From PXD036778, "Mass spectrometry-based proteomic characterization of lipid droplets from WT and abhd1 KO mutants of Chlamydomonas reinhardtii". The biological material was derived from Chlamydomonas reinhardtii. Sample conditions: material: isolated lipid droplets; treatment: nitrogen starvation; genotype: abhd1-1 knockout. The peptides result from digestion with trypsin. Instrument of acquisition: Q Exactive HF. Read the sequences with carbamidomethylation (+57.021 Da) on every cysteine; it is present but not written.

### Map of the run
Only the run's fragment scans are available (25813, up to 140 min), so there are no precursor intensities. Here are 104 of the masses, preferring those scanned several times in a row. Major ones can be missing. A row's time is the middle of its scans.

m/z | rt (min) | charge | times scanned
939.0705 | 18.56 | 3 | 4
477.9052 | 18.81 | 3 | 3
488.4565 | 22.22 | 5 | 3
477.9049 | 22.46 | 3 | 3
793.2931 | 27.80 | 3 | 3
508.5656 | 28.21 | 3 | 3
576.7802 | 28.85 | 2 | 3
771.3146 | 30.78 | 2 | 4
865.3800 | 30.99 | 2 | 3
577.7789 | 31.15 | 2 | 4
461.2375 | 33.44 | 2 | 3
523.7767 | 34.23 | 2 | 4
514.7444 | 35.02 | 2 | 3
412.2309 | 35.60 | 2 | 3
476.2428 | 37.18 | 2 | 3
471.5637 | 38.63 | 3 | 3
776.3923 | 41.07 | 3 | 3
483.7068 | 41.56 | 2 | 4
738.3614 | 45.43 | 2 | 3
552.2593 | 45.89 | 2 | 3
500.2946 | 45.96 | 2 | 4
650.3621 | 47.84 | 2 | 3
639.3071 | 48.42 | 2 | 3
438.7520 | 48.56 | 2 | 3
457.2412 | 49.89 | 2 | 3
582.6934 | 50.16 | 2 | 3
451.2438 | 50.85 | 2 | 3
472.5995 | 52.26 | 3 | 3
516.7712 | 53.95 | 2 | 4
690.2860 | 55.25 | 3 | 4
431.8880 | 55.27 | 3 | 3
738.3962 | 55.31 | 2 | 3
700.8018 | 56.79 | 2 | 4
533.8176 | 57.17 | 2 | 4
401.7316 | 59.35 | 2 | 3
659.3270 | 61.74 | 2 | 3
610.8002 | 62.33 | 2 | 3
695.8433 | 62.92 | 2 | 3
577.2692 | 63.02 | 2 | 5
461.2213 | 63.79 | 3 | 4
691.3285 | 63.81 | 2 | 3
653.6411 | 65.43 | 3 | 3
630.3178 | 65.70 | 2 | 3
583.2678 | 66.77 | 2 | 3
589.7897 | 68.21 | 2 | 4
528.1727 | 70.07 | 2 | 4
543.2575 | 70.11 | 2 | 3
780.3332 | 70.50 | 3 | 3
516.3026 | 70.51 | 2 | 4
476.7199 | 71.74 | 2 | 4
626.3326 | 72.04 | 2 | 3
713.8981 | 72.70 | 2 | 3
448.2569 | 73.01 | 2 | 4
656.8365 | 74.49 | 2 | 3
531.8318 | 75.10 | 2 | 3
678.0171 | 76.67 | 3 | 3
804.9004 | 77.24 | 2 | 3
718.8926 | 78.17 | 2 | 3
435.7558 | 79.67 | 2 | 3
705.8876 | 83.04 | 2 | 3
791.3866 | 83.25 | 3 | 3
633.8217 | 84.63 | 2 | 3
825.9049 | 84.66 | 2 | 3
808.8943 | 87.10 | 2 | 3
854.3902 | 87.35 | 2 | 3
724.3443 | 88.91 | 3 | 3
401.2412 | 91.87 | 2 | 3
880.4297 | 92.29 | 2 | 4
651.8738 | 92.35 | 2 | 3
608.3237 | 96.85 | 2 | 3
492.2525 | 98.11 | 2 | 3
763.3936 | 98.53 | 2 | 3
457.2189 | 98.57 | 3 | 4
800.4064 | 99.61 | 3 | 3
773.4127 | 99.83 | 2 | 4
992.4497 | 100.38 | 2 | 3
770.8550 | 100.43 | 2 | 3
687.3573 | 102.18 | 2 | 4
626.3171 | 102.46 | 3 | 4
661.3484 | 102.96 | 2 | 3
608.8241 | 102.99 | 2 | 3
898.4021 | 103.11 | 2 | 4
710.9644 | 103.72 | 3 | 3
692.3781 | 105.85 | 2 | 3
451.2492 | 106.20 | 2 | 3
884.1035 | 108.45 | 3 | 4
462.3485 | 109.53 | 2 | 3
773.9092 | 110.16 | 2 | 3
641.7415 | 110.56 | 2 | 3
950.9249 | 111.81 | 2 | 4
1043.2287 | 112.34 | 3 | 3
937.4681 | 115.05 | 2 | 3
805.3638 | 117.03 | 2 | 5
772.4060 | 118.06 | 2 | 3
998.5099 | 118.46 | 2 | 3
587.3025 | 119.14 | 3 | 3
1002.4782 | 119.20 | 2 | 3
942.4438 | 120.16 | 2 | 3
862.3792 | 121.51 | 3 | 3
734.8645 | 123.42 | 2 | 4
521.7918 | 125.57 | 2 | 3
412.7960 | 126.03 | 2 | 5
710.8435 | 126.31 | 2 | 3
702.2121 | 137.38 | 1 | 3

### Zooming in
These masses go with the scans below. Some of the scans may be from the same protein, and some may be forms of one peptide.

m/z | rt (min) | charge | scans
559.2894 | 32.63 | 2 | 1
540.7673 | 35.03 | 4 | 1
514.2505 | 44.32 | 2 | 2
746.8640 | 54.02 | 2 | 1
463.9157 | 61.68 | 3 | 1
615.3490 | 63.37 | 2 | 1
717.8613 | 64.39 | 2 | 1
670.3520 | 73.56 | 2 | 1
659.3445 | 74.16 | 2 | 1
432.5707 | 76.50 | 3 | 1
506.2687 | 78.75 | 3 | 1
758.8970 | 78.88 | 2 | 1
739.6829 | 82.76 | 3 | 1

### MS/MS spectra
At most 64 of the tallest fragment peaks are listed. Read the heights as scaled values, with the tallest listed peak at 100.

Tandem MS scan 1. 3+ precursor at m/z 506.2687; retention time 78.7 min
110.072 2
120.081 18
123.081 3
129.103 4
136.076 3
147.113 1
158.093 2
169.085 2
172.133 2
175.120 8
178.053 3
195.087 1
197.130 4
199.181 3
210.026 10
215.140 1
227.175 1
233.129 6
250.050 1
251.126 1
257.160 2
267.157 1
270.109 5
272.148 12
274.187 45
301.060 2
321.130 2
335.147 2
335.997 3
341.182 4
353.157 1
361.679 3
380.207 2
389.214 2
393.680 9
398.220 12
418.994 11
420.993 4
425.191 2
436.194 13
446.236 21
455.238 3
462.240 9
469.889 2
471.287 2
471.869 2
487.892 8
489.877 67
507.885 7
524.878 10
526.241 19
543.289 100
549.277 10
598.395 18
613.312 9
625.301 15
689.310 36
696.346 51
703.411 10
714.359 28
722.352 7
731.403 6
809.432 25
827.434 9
Putative peptide: FIHGSATLFPGDVR
ID confidence: 99%
Other possibilities: none in contention
From: SPX domain-containing protein (CHLRE_09g402775v5, A0A2K3DF66)
Annotated peaks:
110.072 2 Imm-H
120.081 18 Imm-F
123.081 3 ?
129.103 4 ?
136.076 3 ?
147.113 1 ?
158.093 2 y1-NH3
169.085 2 ?
172.133 2 ?
175.120 8 y1
178.053 3 ?
195.087 1 internal HG
197.130 4 internal TL-H2O
199.181 3 ?
210.026 10 ?
215.140 1 internal TL
227.175 1 ?
233.129 6 ?
250.050 1 ?
251.126 1 ?
257.160 2 y2-NH3
267.157 1 ?
270.109 5 internal PGD
272.148 12 y5^2+
274.187 45 y2
301.060 2 ?
321.130 2 ?
335.147 2 ?
335.997 3 ?
341.182 4 ?
353.157 1 internal HGSA
361.679 3 ?
380.207 2 b3-H2O
389.214 2 y3
393.680 9 ?
398.220 12 b3
418.994 11 ?
420.993 4 ?
425.191 2 ?
436.194 13 ?
446.236 21 y4
455.238 3 b4
462.240 9 ?
469.889 2 ?
471.287 2 ?
471.869 2 ?
487.892 8 ?
489.877 67 ?
507.885 7 ?
524.878 10 ?
526.241 19 ?
543.289 100 y5
549.277 10 ?
598.395 18 ?
613.312 9 b6
625.301 15 ?
689.310 36 ?
696.346 51 b7-H2O
703.411 10 ?
714.359 28 b7
722.352 7 ?
731.403 6 ?
809.432 25 b8-H2O
827.434 9 b8

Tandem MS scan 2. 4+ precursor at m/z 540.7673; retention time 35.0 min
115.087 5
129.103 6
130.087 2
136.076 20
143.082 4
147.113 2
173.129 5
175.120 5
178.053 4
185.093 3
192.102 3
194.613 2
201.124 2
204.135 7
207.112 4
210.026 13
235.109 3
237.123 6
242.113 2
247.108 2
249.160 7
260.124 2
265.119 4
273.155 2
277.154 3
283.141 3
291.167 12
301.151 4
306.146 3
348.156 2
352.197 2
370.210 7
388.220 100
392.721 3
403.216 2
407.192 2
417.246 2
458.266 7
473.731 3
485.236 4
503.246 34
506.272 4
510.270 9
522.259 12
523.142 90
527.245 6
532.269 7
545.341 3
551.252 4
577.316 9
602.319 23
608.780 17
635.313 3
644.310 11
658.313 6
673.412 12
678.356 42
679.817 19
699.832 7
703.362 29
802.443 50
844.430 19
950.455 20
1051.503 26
Putative peptide: AAYTTGDKKYSGDVTVDPSGK
ID confidence: 99%
Other possibilities: none in contention
From: Uncharacterized protein (CHLRE_01g013700v5, A8HPF4)
Annotated peaks:
115.087 5 a2
129.103 6 y1-H2O
130.087 2 y1-NH3
136.076 20 Imm-Y
143.082 4 b2
147.113 2 y1
173.129 5 internal VT-CO
175.120 5 ?
178.053 4 ?
185.093 3 internal PS
192.102 3 ?
194.613 2 y4^2+
201.124 2 internal VT
204.135 7 y2
207.112 4 internal AY-CO
210.026 13 ?
235.109 3 internal AY
237.123 6 internal YT-CO
242.113 2 internal PSG
247.108 2 internal YT-H2O
249.160 7 ?
260.124 2 internal TTG
265.119 4 internal YT
273.155 2 y3-H2O
277.154 3 ?
283.141 3 ?
291.167 12 y3
301.151 4 internal GDK
306.146 3 b3
348.156 2 ?
352.197 2 ?
370.210 7 y4-H2O
388.220 100 y4
392.721 3 ?
403.216 2 ?
407.192 2 b4
417.246 2 ?
458.266 7 ?
473.731 3 ?
485.236 4 y5-H2O
503.246 34 y5
506.272 4 ?
510.270 9 ?
522.259 12 y11-H2O^2+
523.142 90 ?
527.245 6 ?
532.269 7 ?
545.341 3 ?
551.252 4 ?
577.316 9 ?
602.319 23 y6
608.780 17 ?
635.313 3 ?
644.310 11 ?
658.313 6 ?
673.412 12 ?
678.356 42 ?
679.817 19 b13^2+
699.832 7 ?
703.362 29 y7
802.443 50 ?
844.430 19 ?
950.455 20 ?
1051.503 26 ?

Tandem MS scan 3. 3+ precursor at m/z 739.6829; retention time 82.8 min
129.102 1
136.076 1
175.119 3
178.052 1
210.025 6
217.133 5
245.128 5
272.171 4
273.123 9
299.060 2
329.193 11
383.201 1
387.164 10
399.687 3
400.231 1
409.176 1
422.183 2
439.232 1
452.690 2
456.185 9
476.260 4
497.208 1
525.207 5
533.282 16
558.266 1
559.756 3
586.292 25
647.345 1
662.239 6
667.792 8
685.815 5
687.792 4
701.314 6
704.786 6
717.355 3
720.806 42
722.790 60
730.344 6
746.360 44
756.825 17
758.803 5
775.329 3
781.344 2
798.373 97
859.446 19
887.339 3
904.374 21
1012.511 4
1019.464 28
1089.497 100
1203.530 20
Putative peptide: [Acetyl]-M[Oxidation]DKDNLELTSTIPDGEQPR
ID confidence: 99%
Other possibilities: none in contention
From: RRM domain-containing protein (CHLRE_16g662702v5, A0A2K3CTM9)
Annotated peaks:
129.102 1 ?
136.076 1 ?
175.119 3 y1
178.052 1 ?
210.025 6 ?
217.133 5 ?
245.128 5 ?
272.171 4 y2
273.123 9 ?
299.060 2 ?
329.193 11 ?
383.201 1 y3-NH3
387.164 10 ?
399.687 3 y7^2+
400.231 1 y3
409.176 1 ?
422.183 2 ?
439.232 1 ?
452.690 2 b7^2+
456.185 9 ?
476.260 4 ?
497.208 1 ?
525.207 5 ?
533.282 16 ?
558.266 1 ?
559.756 3 b9^2+
586.292 25 y5
647.345 1 ?
662.239 6 b5
667.792 8 ?
685.815 5 ?
687.792 4 ?
701.314 6 y6
704.786 6 ?
717.355 3 ?
720.806 42 ?
722.790 60 ?
730.344 6 ?
746.360 44 ?
756.825 17 ?
758.803 5 ?
775.329 3 b6
781.344 2 y7-NH3
798.373 97 y7
859.446 19 ?
887.339 3 b7-NH3
904.374 21 b7
1012.511 4 y9
1019.464 28 ?
1089.497 100 ?
1203.530 20 ?

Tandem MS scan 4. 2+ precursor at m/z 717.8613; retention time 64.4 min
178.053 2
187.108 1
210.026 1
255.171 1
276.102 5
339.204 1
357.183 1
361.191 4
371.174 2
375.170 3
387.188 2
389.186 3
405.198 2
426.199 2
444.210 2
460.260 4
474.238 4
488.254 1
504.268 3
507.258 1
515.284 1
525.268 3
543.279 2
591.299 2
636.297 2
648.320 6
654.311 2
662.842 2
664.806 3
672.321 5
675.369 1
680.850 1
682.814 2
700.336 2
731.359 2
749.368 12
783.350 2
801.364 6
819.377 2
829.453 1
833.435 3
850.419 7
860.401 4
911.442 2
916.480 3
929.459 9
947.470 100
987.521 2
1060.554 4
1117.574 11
Putative peptide: VSMGLPTTGSVEEK
ID confidence: 99%
Other possibilities: none in contention
From: CR057 protein (CHLRE_03g172300v5, Q84X74)
Annotated peaks:
178.053 2 ?
187.108 1 b2
210.026 1 ?
255.171 1 ?
276.102 5 internal SMG
339.204 1 ?
357.183 1 ?
361.191 4 ?
371.174 2 ?
375.170 3 b4
387.188 2 y3-H2O
389.186 3 internal SMGL
405.198 2 y3
426.199 2 ?
444.210 2 internal PTTGS
460.260 4 a5
474.238 4 y9^2+
488.254 1 b5
504.268 3 y4
507.258 1 ?
515.284 1 ?
525.268 3 ?
543.279 2 internal PTTGSV
591.299 2 y5
636.297 2 ?
648.320 6 y6
654.311 2 ?
662.842 2 ?
664.806 3 ?
672.321 5 ?
675.369 1 ?
680.850 1 ?
682.814 2 ?
700.336 2 ?
731.359 2 y7-H2O
749.368 12 y7
783.350 2 ?
801.364 6 ?
819.377 2 ?
829.453 1 ?
833.435 3 ?
850.419 7 y8
860.401 4 ?
911.442 2 ?
916.480 3 ?
929.459 9 y9-H2O
947.470 100 y9
987.521 2 ?
1060.554 4 y10
1117.574 11 y11

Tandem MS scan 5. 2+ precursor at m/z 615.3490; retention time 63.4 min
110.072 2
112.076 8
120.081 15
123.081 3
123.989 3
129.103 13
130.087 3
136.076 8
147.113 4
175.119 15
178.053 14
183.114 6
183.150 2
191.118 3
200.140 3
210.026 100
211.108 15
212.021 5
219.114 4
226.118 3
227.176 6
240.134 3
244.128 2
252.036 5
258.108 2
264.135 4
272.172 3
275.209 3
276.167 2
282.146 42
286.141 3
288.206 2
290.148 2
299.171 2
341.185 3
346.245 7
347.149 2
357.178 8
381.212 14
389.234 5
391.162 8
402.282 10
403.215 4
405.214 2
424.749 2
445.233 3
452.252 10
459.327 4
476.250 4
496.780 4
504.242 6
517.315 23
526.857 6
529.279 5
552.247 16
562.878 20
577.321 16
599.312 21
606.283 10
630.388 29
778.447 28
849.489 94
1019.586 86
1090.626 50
Putative peptide: [Acetyl]-PAAVAFGDIAKK
ID confidence: 99%
Other possibilities: none in contention
From: Uncharacterized protein (CHLRE_01g013700v5, A8HPF4)
Annotated peaks:
110.072 2 ?
112.076 8 a1
120.081 15 Imm-F
123.081 3 ?
123.989 3 ?
129.103 13 y1-H2O
130.087 3 y1-NH3
136.076 8 ?
147.113 4 y1
175.119 15 ?
178.053 14 ?
183.114 6 a2
183.150 2 ?
191.118 3 internal AF-CO
200.140 3 internal AK
210.026 100 ?
211.108 15 b2
212.021 5 ?
219.114 4 internal AF
226.118 3 ?
227.176 6 ?
240.134 3 ?
244.128 2 ?
252.036 5 ?
258.108 2 ?
264.135 4 b3-H2O
272.172 3 ?
275.209 3 y2
276.167 2 ?
282.146 42 b3
286.141 3 internal GDI
288.206 2 ?
290.148 2 ?
299.171 2 ?
341.185 3 ?
346.245 7 y3
347.149 2 ?
357.178 8 internal GDIA
381.212 14 b4
389.234 5 ?
391.162 8 internal AFGD
402.282 10 ?
403.215 4 ?
405.214 2 ?
424.749 2 ?
445.233 3 ?
452.252 10 b5
459.327 4 y4
476.250 4 ?
496.780 4 ?
504.242 6 ?
517.315 23 ?
526.857 6 ?
529.279 5 ?
552.247 16 ?
562.878 20 ?
577.321 16 ?
599.312 21 b6
606.283 10 ?
630.388 29 ?
778.447 28 y7
849.489 94 y8
1019.586 86 y10
1090.626 50 y11

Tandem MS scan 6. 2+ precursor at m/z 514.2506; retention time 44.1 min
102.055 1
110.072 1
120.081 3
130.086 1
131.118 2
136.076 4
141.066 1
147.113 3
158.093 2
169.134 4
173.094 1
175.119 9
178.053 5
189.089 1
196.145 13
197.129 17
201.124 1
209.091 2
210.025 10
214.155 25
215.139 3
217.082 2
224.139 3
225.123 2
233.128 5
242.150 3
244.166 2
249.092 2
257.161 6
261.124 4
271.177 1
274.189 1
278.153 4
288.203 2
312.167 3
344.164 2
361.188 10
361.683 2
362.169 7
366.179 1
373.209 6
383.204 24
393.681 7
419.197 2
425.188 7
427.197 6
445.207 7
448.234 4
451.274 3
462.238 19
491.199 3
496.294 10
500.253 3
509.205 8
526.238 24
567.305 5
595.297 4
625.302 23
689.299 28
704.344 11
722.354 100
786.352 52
Putative peptide: QIPYTM[Oxidation]MK
ID confidence: 95%
Other possibilities: QIPYTMM[Oxidation]K [5%]
From: CR057 protein (CHLRE_03g172300v5, Q84X74)
Annotated peaks (top candidate):
102.055 1 ?
110.072 1 ?
120.081 3 ?
130.086 1 y1-NH3
131.118 2 ?
136.076 4 Imm-Y
141.066 1 ?
147.113 3 y1
158.093 2 ?
169.134 4 ?
173.094 1 ?
175.119 9 ?
178.053 5 ?
189.089 1 ?
196.145 13 ?
197.129 17 ?
201.124 1 ?
209.091 2 ?
210.025 10 ?
214.155 25 a2
215.139 3 ?
217.082 2 ?
224.139 3 b2-H2O
225.123 2 b2-NH3
233.128 5 ?
242.150 3 b2
244.166 2 ?
249.092 2 ?
257.161 6 ?
261.124 4 y2-NH3
271.177 1 ?
274.189 1 ?
278.153 4 y2
288.203 2 ?
312.167 3 ?
344.164 2 ?
361.188 10 y3-CH4SO
361.683 2 y6-CH4SO^2+
362.169 7 internal PYT
366.179 1 ?
373.209 6 ?
383.204 24 ?
393.681 7 y6^2+
419.197 2 ?
425.188 7 y3
427.197 6 ?
445.207 7 ?
448.234 4 ?
451.274 3 ?
462.238 19 y4-CH4SO
491.199 3 ?
496.294 10 ?
500.253 3 ?
509.205 8 y4-NH3
526.238 24 y4
567.305 5 ?
595.297 4 ?
625.302 23 y5-CH4SO
689.299 28 y5
704.344 11 ?
722.354 100 y6-CH4SO
786.352 52 y6

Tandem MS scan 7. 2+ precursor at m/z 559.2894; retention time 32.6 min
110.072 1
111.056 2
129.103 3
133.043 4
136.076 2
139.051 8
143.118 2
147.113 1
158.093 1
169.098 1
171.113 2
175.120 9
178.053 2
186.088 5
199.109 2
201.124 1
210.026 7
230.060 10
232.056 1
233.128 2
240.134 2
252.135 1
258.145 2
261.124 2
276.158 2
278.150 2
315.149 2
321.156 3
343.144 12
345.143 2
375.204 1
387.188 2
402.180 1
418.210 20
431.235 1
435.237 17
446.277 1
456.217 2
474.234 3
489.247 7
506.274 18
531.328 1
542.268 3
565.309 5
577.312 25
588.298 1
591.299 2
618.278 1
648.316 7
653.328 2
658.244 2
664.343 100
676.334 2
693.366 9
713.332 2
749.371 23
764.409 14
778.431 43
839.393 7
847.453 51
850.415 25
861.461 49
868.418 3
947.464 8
Compared with scan 4, this peptide measures about 317.14 Da lighter. Shared peaks include that scan's y5, y6, y7, y8, y9 and y9^2+. Shifted by that mass: scan 4's b5 to 171.113 (b2 here).
Putative peptide: GLPTTGSVEEK
ID confidence: 90%
Other possibilities: none in contention
From: CR057 protein (CHLRE_03g172300v5, Q84X74)
Annotated peaks:
110.072 1 ?
111.056 2 ?
129.103 3 y1-H2O
133.043 4 ?
136.076 2 ?
139.051 8 ?
143.118 2 a2
147.113 1 y1
158.093 1 ?
169.098 1 ?
171.113 2 b2
175.120 9 ?
178.053 2 ?
186.088 5 ?
199.109 2 ?
201.124 1 ?
210.026 7 ?
230.060 10 ?
232.056 1 ?
233.128 2 ?
240.134 2 ?
252.135 1 ?
258.145 2 y2-H2O
261.124 2 ?
276.158 2 y2
278.150 2 ?
315.149 2 ?
321.156 3 ?
343.144 12 ?
345.143 2 ?
375.204 1 ?
387.188 2 y3-H2O
402.180 1 ?
418.210 20 ?
431.235 1 ?
435.237 17 ?
446.277 1 ?
456.217 2 ?
474.234 3 y9^2+
489.247 7 ?
506.274 18 ?
531.328 1 ?
542.268 3 ?
565.309 5 ?
577.312 25 ?
588.298 1 ?
591.299 2 y5
618.278 1 ?
648.316 7 y6
653.328 2 ?
658.244 2 ?
664.343 100 ?
676.334 2 ?
693.366 9 ?
713.332 2 ?
749.371 23 y7
764.409 14 ?
778.431 43 ?
839.393 7 ?
847.453 51 ?
850.415 25 y8
861.461 49 ?
868.418 3 ?
947.464 8 y9

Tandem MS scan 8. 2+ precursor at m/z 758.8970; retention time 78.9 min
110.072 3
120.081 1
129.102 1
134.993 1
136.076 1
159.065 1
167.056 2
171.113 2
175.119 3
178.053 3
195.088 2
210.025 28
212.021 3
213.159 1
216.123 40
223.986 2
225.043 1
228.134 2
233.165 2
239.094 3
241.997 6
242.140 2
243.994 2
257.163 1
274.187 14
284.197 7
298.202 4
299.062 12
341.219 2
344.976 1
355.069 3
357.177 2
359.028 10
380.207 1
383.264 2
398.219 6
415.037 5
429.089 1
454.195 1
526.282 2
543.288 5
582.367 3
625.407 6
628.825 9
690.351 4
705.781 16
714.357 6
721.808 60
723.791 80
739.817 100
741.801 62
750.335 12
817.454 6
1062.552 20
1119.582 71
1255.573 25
Same neutral mass as scan 1, in a different charge state and at about the same time. The peaks in common include that scan's b3, b7, y1, y2 and y5.
Putative peptide: FIHGSATLFPGDVR
ID confidence: 99%
Other possibilities: none in contention
From: SPX domain-containing protein (CHLRE_09g402775v5, A0A2K3DF66)
Annotated peaks:
110.072 3 Imm-H
120.081 1 Imm-F
129.102 1 ?
134.993 1 ?
136.076 1 ?
159.065 1 ?
167.056 2 ?
171.113 2 ?
175.119 3 y1
178.053 3 ?
195.088 2 ?
210.025 28 ?
212.021 3 ?
213.159 1 ?
216.123 40 ?
223.986 2 ?
225.043 1 ?
228.134 2 ?
233.165 2 a2
239.094 3 ?
241.997 6 ?
242.140 2 ?
243.994 2 ?
257.163 1 y2-NH3
274.187 14 y2
284.197 7 ?
298.202 4 ?
299.062 12 ?
341.219 2 ?
344.976 1 ?
355.069 3 ?
357.177 2 ?
359.028 10 ?
380.207 1 b3-H2O
383.264 2 ?
398.219 6 b3
415.037 5 ?
429.089 1 ?
454.195 1 ?
526.282 2 ?
543.288 5 y5
582.367 3 ?
625.407 6 ?
628.825 9 y12^2+
690.351 4 y6
705.781 16 ?
714.357 6 b7
721.808 60 ?
723.791 80 ?
739.817 100 ?
741.801 62 ?
750.335 12 ?
817.454 6 ?
1062.552 20 y10
1119.582 71 y11
1255.573 25 ?

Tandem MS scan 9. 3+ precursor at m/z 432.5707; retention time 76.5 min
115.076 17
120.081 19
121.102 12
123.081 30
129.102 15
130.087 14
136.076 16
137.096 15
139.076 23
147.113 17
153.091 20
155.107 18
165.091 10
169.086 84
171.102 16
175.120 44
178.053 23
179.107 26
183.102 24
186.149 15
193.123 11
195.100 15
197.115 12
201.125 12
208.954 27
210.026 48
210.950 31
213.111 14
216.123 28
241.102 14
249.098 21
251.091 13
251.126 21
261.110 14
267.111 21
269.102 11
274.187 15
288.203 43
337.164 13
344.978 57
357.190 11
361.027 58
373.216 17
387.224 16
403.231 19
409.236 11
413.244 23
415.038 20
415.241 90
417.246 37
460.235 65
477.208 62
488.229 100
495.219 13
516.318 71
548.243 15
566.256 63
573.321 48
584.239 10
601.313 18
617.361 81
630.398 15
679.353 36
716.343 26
Putative peptide: EHLDALTVELR
ID confidence: 99%
Other possibilities: none in contention
From: GOLD domain-containing protein (CHLRE_07g315900v5, A0A2K3DIN7)
Annotated peaks:
115.076 17 ?
120.081 19 ?
121.102 12 ?
123.081 30 ?
129.102 15 ?
130.087 14 ?
136.076 16 ?
137.096 15 ?
139.076 23 ?
147.113 17 ?
153.091 20 ?
155.107 18 ?
165.091 10 ?
169.086 84 ?
171.102 16 ?
175.120 44 y1
178.053 23 ?
179.107 26 ?
183.102 24 ?
186.149 15 ?
193.123 11 ?
195.100 15 ?
197.115 12 ?
201.125 12 ?
208.954 27 ?
210.026 48 ?
210.950 31 ?
213.111 14 ?
216.123 28 ?
241.102 14 ?
249.098 21 b2-H2O
251.091 13 ?
251.126 21 ?
261.110 14 ?
267.111 21 b2
269.102 11 ?
274.187 15 ?
288.203 43 y2
337.164 13 ?
344.978 57 ?
357.190 11 ?
361.027 58 ?
373.216 17 ?
387.224 16 ?
403.231 19 ?
409.236 11 ?
413.244 23 ?
415.038 20 ?
415.241 90 ?
417.246 37 y3
460.235 65 ?
477.208 62 b4-H2O
488.229 100 ?
495.219 13 b4
516.318 71 y4
548.243 15 b5-H2O
566.256 63 b5
573.321 48 ?
584.239 10 ?
601.313 18 ?
617.361 81 y5
630.398 15 ?
679.353 36 b6
716.343 26 ?

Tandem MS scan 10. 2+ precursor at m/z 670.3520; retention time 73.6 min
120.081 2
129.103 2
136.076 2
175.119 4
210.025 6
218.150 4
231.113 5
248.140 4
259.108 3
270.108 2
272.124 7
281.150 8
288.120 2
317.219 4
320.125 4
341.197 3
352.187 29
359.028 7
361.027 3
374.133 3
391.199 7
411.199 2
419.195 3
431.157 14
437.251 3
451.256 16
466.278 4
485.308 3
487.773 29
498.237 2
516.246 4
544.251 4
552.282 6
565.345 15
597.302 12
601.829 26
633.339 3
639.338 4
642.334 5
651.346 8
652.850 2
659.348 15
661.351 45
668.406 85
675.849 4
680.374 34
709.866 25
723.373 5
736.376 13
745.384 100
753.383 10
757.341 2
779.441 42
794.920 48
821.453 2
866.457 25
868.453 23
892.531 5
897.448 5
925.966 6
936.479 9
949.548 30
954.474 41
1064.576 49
Putative peptide: ATDALLNYETVK with an M+2 precursor
ID confidence: 40%
Other possibilities: none in contention
From: ATP-binding cassette half-transporter cadmium sensitive 1 (Cds1, Q6VTH1), if the peptide is right
Annotated peaks:
120.081 2 ?
129.103 2 y1-H2O
136.076 2 Imm-Y
175.119 4 ?
210.025 6 ?
218.150 4 ?
231.113 5 ?
248.140 4 ?
259.108 3 ?
270.108 2 b3-H2O
272.124 7 ?
281.150 8 ?
288.120 2 b3
317.219 4 ?
320.125 4 ?
341.197 3 ?
352.187 29 ?
359.028 7 ?
361.027 3 ?
374.133 3 ?
391.199 7 ?
411.199 2 ?
419.195 3 ?
431.157 14 ?
437.251 3 ?
451.256 16 ?
466.278 4 ?
485.308 3 ?
487.773 29 ?
498.237 2 ?
516.246 4 ?
544.251 4 ?
552.282 6 ?
565.345 15 ?
597.302 12 ?
601.829 26 ?
633.339 3 ?
639.338 4 y5
642.334 5 ?
651.346 8 ?
652.850 2 ?
659.348 15 ?
661.351 45 ?
668.406 85 ?
675.849 4 ?
680.374 34 ?
709.866 25 ?
723.373 5 ?
736.376 13 ?
745.384 100 ?
753.383 10 y6
757.341 2 ?
779.441 42 ?
794.920 48 ?
821.453 2 ?
866.457 25 y7
868.453 23 ?
892.531 5 ?
897.448 5 ?
925.966 6 ?
936.479 9 ?
949.548 30 ?
954.474 41 ?
1064.576 49 ?

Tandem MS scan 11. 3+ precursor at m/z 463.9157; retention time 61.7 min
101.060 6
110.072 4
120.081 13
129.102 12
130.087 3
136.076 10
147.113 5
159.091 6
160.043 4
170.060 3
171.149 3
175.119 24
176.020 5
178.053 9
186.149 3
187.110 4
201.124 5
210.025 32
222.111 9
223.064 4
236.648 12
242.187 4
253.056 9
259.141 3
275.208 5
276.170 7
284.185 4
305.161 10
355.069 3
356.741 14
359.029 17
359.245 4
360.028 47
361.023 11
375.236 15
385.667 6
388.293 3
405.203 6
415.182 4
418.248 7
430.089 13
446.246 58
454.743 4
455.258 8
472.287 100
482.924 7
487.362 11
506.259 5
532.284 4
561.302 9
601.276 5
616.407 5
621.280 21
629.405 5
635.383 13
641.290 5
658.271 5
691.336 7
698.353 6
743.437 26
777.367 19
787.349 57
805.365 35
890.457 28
Putative peptide: WYRDPSLPVTR
ID confidence: 98%
Other possibilities: none in contention
From: SPX domain-containing protein (CHLRE_09g402775v5, A0A2K3DF66)
Annotated peaks:
101.060 6 ?
110.072 4 ?
120.081 13 ?
129.102 12 ?
130.087 3 ?
136.076 10 Imm-Y
147.113 5 ?
159.091 6 Imm-W
160.043 4 ?
170.060 3 ?
171.149 3 ?
175.119 24 y1
176.020 5 ?
178.053 9 ?
186.149 3 ?
187.110 4 ?
201.124 5 ?
210.025 32 ?
222.111 9 ?
223.064 4 ?
236.648 12 y4^2+
242.187 4 ?
253.056 9 ?
259.141 3 y2-NH3
275.208 5 ?
276.170 7 y2
284.185 4 y5-H2O^2+
305.161 10 ?
355.069 3 ?
356.741 14 ?
359.029 17 ?
359.245 4 ?
360.028 47 ?
361.023 11 ?
375.236 15 y3
385.667 6 ?
388.293 3 ?
405.203 6 ?
415.182 4 ?
418.248 7 ?
430.089 13 ?
446.246 58 ?
454.743 4 ?
455.258 8 y4-NH3
472.287 100 y4
482.924 7 ?
487.362 11 ?
506.259 5 ?
532.284 4 ?
561.302 9 ?
601.276 5 ?
616.407 5 ?
621.280 21 b4
629.405 5 ?
635.383 13 ?
641.290 5 ?
658.271 5 ?
691.336 7 ?
698.353 6 ?
743.437 26 ?
777.367 19 a6
787.349 57 b6-H2O
805.365 35 b6
890.457 28 ?

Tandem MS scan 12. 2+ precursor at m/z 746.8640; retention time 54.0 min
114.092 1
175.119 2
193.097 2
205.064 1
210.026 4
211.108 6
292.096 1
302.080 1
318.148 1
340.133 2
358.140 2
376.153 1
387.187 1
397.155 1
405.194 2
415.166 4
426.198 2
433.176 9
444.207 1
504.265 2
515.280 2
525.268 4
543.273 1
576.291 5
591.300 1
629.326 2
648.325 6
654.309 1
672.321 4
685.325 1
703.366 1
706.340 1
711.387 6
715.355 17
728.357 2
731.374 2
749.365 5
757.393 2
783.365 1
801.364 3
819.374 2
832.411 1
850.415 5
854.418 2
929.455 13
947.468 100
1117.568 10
Relative to scan 4, the neutral mass is about 58.01 Da heavier. The peaks in common include that scan's y3, y4, y5, y6, y7, y8, y9 and y11. Shifted by that mass: that scan's b4 to 433.176.
Putative peptide: [Acetyl]-VSM[Oxidation]GLPTTGSVEEK
ID confidence: 85%
Other possibilities: none in contention
From: CR057 protein (CHLRE_03g172300v5, Q84X74)
Annotated peaks:
114.092 1 a1
175.119 2 ?
193.097 2 ?
205.064 1 internal M[Oxidation]G
210.026 4 ?
211.108 6 b2-H2O
292.096 1 internal SM[Oxidation]G
302.080 1 ?
318.148 1 internal M[Oxidation]GL
340.133 2 ?
358.140 2 b3-H2O
376.153 1 b3
387.187 1 y3-H2O
397.155 1 ?
405.194 2 y3
415.166 4 b4-H2O
426.198 2 ?
433.176 9 b4
444.207 1 internal PTTGS
504.265 2 y4
515.280 2 ?
525.268 4 ?
543.273 1 internal PTTGSV
576.291 5 ?
591.300 1 y5
629.326 2 ?
648.325 6 y6
654.309 1 ?
672.321 4 ?
685.325 1 ?
703.366 1 ?
706.340 1 ?
711.387 6 ?
715.355 17 ?
728.357 2 ?
731.374 2 ?
749.365 5 y7
757.393 2 ?
783.365 1 ?
801.364 3 ?
819.374 2 ?
832.411 1 y8-H2O
850.415 5 y8
854.418 2 ?
929.455 13 y9-H2O
947.468 100 y9
1117.568 10 y11

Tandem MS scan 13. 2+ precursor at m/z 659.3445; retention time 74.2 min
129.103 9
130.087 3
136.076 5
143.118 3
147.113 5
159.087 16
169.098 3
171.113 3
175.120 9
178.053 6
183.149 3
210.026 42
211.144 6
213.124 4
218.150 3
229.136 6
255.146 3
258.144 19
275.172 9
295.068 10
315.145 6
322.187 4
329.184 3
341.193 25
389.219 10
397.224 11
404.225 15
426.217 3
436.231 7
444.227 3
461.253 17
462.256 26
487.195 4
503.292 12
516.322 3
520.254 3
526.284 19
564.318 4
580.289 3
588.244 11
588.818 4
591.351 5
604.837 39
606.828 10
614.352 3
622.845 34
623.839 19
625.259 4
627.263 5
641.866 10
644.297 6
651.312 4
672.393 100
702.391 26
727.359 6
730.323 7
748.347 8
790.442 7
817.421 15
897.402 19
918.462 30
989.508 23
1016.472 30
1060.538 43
Putative peptide: TGVAATDWNAIAK
ID confidence: 99%
Other possibilities: none in contention
From: GOLD domain-containing protein (CHLRE_07g315900v5, A0A2K3DIN7)
Annotated peaks:
129.103 9 y1-H2O
130.087 3 y1-NH3
136.076 5 ?
143.118 3 ?
147.113 5 y1
159.087 16 ?
169.098 3 ?
171.113 3 ?
175.120 9 ?
178.053 6 ?
183.149 3 ?
210.026 42 ?
211.144 6 ?
213.124 4 ?
218.150 3 y2
229.136 6 ?
255.146 3 ?
258.144 19 b3
275.172 9 ?
295.068 10 ?
315.145 6 ?
322.187 4 ?
329.184 3 b4
341.193 25 ?
389.219 10 ?
397.224 11 ?
404.225 15 ?
426.217 3 ?
436.231 7 ?
444.227 3 ?
461.253 17 ?
462.256 26 ?
487.195 4 internal DWNA
503.292 12 ?
516.322 3 y5
520.254 3 ?
526.284 19 ?
564.318 4 ?
580.289 3 ?
588.244 11 ?
588.818 4 ?
591.351 5 ?
604.837 39 ?
606.828 10 ?
614.352 3 ?
622.845 34 ?
623.839 19 ?
625.259 4 ?
627.263 5 ?
641.866 10 ?
644.297 6 ?
651.312 4 ?
672.393 100 ?
702.391 26 y6
727.359 6 ?
730.323 7 ?
748.347 8 ?
790.442 7 ?
817.421 15 y7
897.402 19 ?
918.462 30 y8
989.508 23 y9
1016.472 30 ?
1060.538 43 y10

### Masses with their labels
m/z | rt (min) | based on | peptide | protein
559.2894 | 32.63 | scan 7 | GLPTTGSVEEK | CR057 protein (Q84X74)
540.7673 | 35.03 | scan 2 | AAYTTGDKKYSGDVTVDPSGK | Uncharacterized protein (A8HPF4)
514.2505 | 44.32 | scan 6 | QIPYTM[Oxidation]MK (site uncertain) | CR057 protein (Q84X74)
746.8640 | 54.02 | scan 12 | [Acetyl]-VSM[Oxidation]GLPTTGSVEEK | CR057 protein (Q84X74)
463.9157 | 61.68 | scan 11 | WYRDPSLPVTR | SPX domain-containing protein (A0A2K3DF66)
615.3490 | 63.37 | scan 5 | [Acetyl]-PAAVAFGDIAKK | Uncharacterized protein (A8HPF4)
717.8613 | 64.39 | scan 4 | VSMGLPTTGSVEEK | CR057 protein (Q84X74)
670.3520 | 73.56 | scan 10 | ATDALLNYETVK with an M+2 precursor (only a guess) | Cds1, if the peptide is right
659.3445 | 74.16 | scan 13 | TGVAATDWNAIAK | GOLD domain-containing protein (A0A2K3DIN7)
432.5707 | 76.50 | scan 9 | EHLDALTVELR | GOLD domain-containing protein (A0A2K3DIN7)
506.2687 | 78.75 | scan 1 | FIHGSATLFPGDVR | SPX domain-containing protein (A0A2K3DF66)
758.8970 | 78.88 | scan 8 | FIHGSATLFPGDVR | SPX domain-containing protein (A0A2K3DF66)
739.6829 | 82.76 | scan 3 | [Acetyl]-M[Oxidation]DKDNLELTSTIPDGEQPR | RRM domain-containing protein (A0A2K3CTM9)

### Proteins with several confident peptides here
- Scans 1, 8 and 11: 2 peptides of SPX domain-containing protein (CHLRE_09g402775v5, A0A2K3DF66). These scans cover residues 409-419 and 464-477 of its 778 residues.
- Scans 2 and 5: 2 peptides of Uncharacterized protein (CHLRE_01g013700v5, A8HPF4). These scans cover residues 2-13 and 62-82 of its 280 residues.
- Scans 4, 6, 7 and 12: 3 peptides of CR057 protein (CHLRE_03g172300v5, Q84X74). These scans cover residues 224-231 and 336-349 of its 351 residues.
- Scans 9 and 13: 2 peptides of GOLD domain-containing protein (CHLRE_07g315900v5, A0A2K3DIN7). These scans cover residues 92-104 and 106-116 of its 182 residues.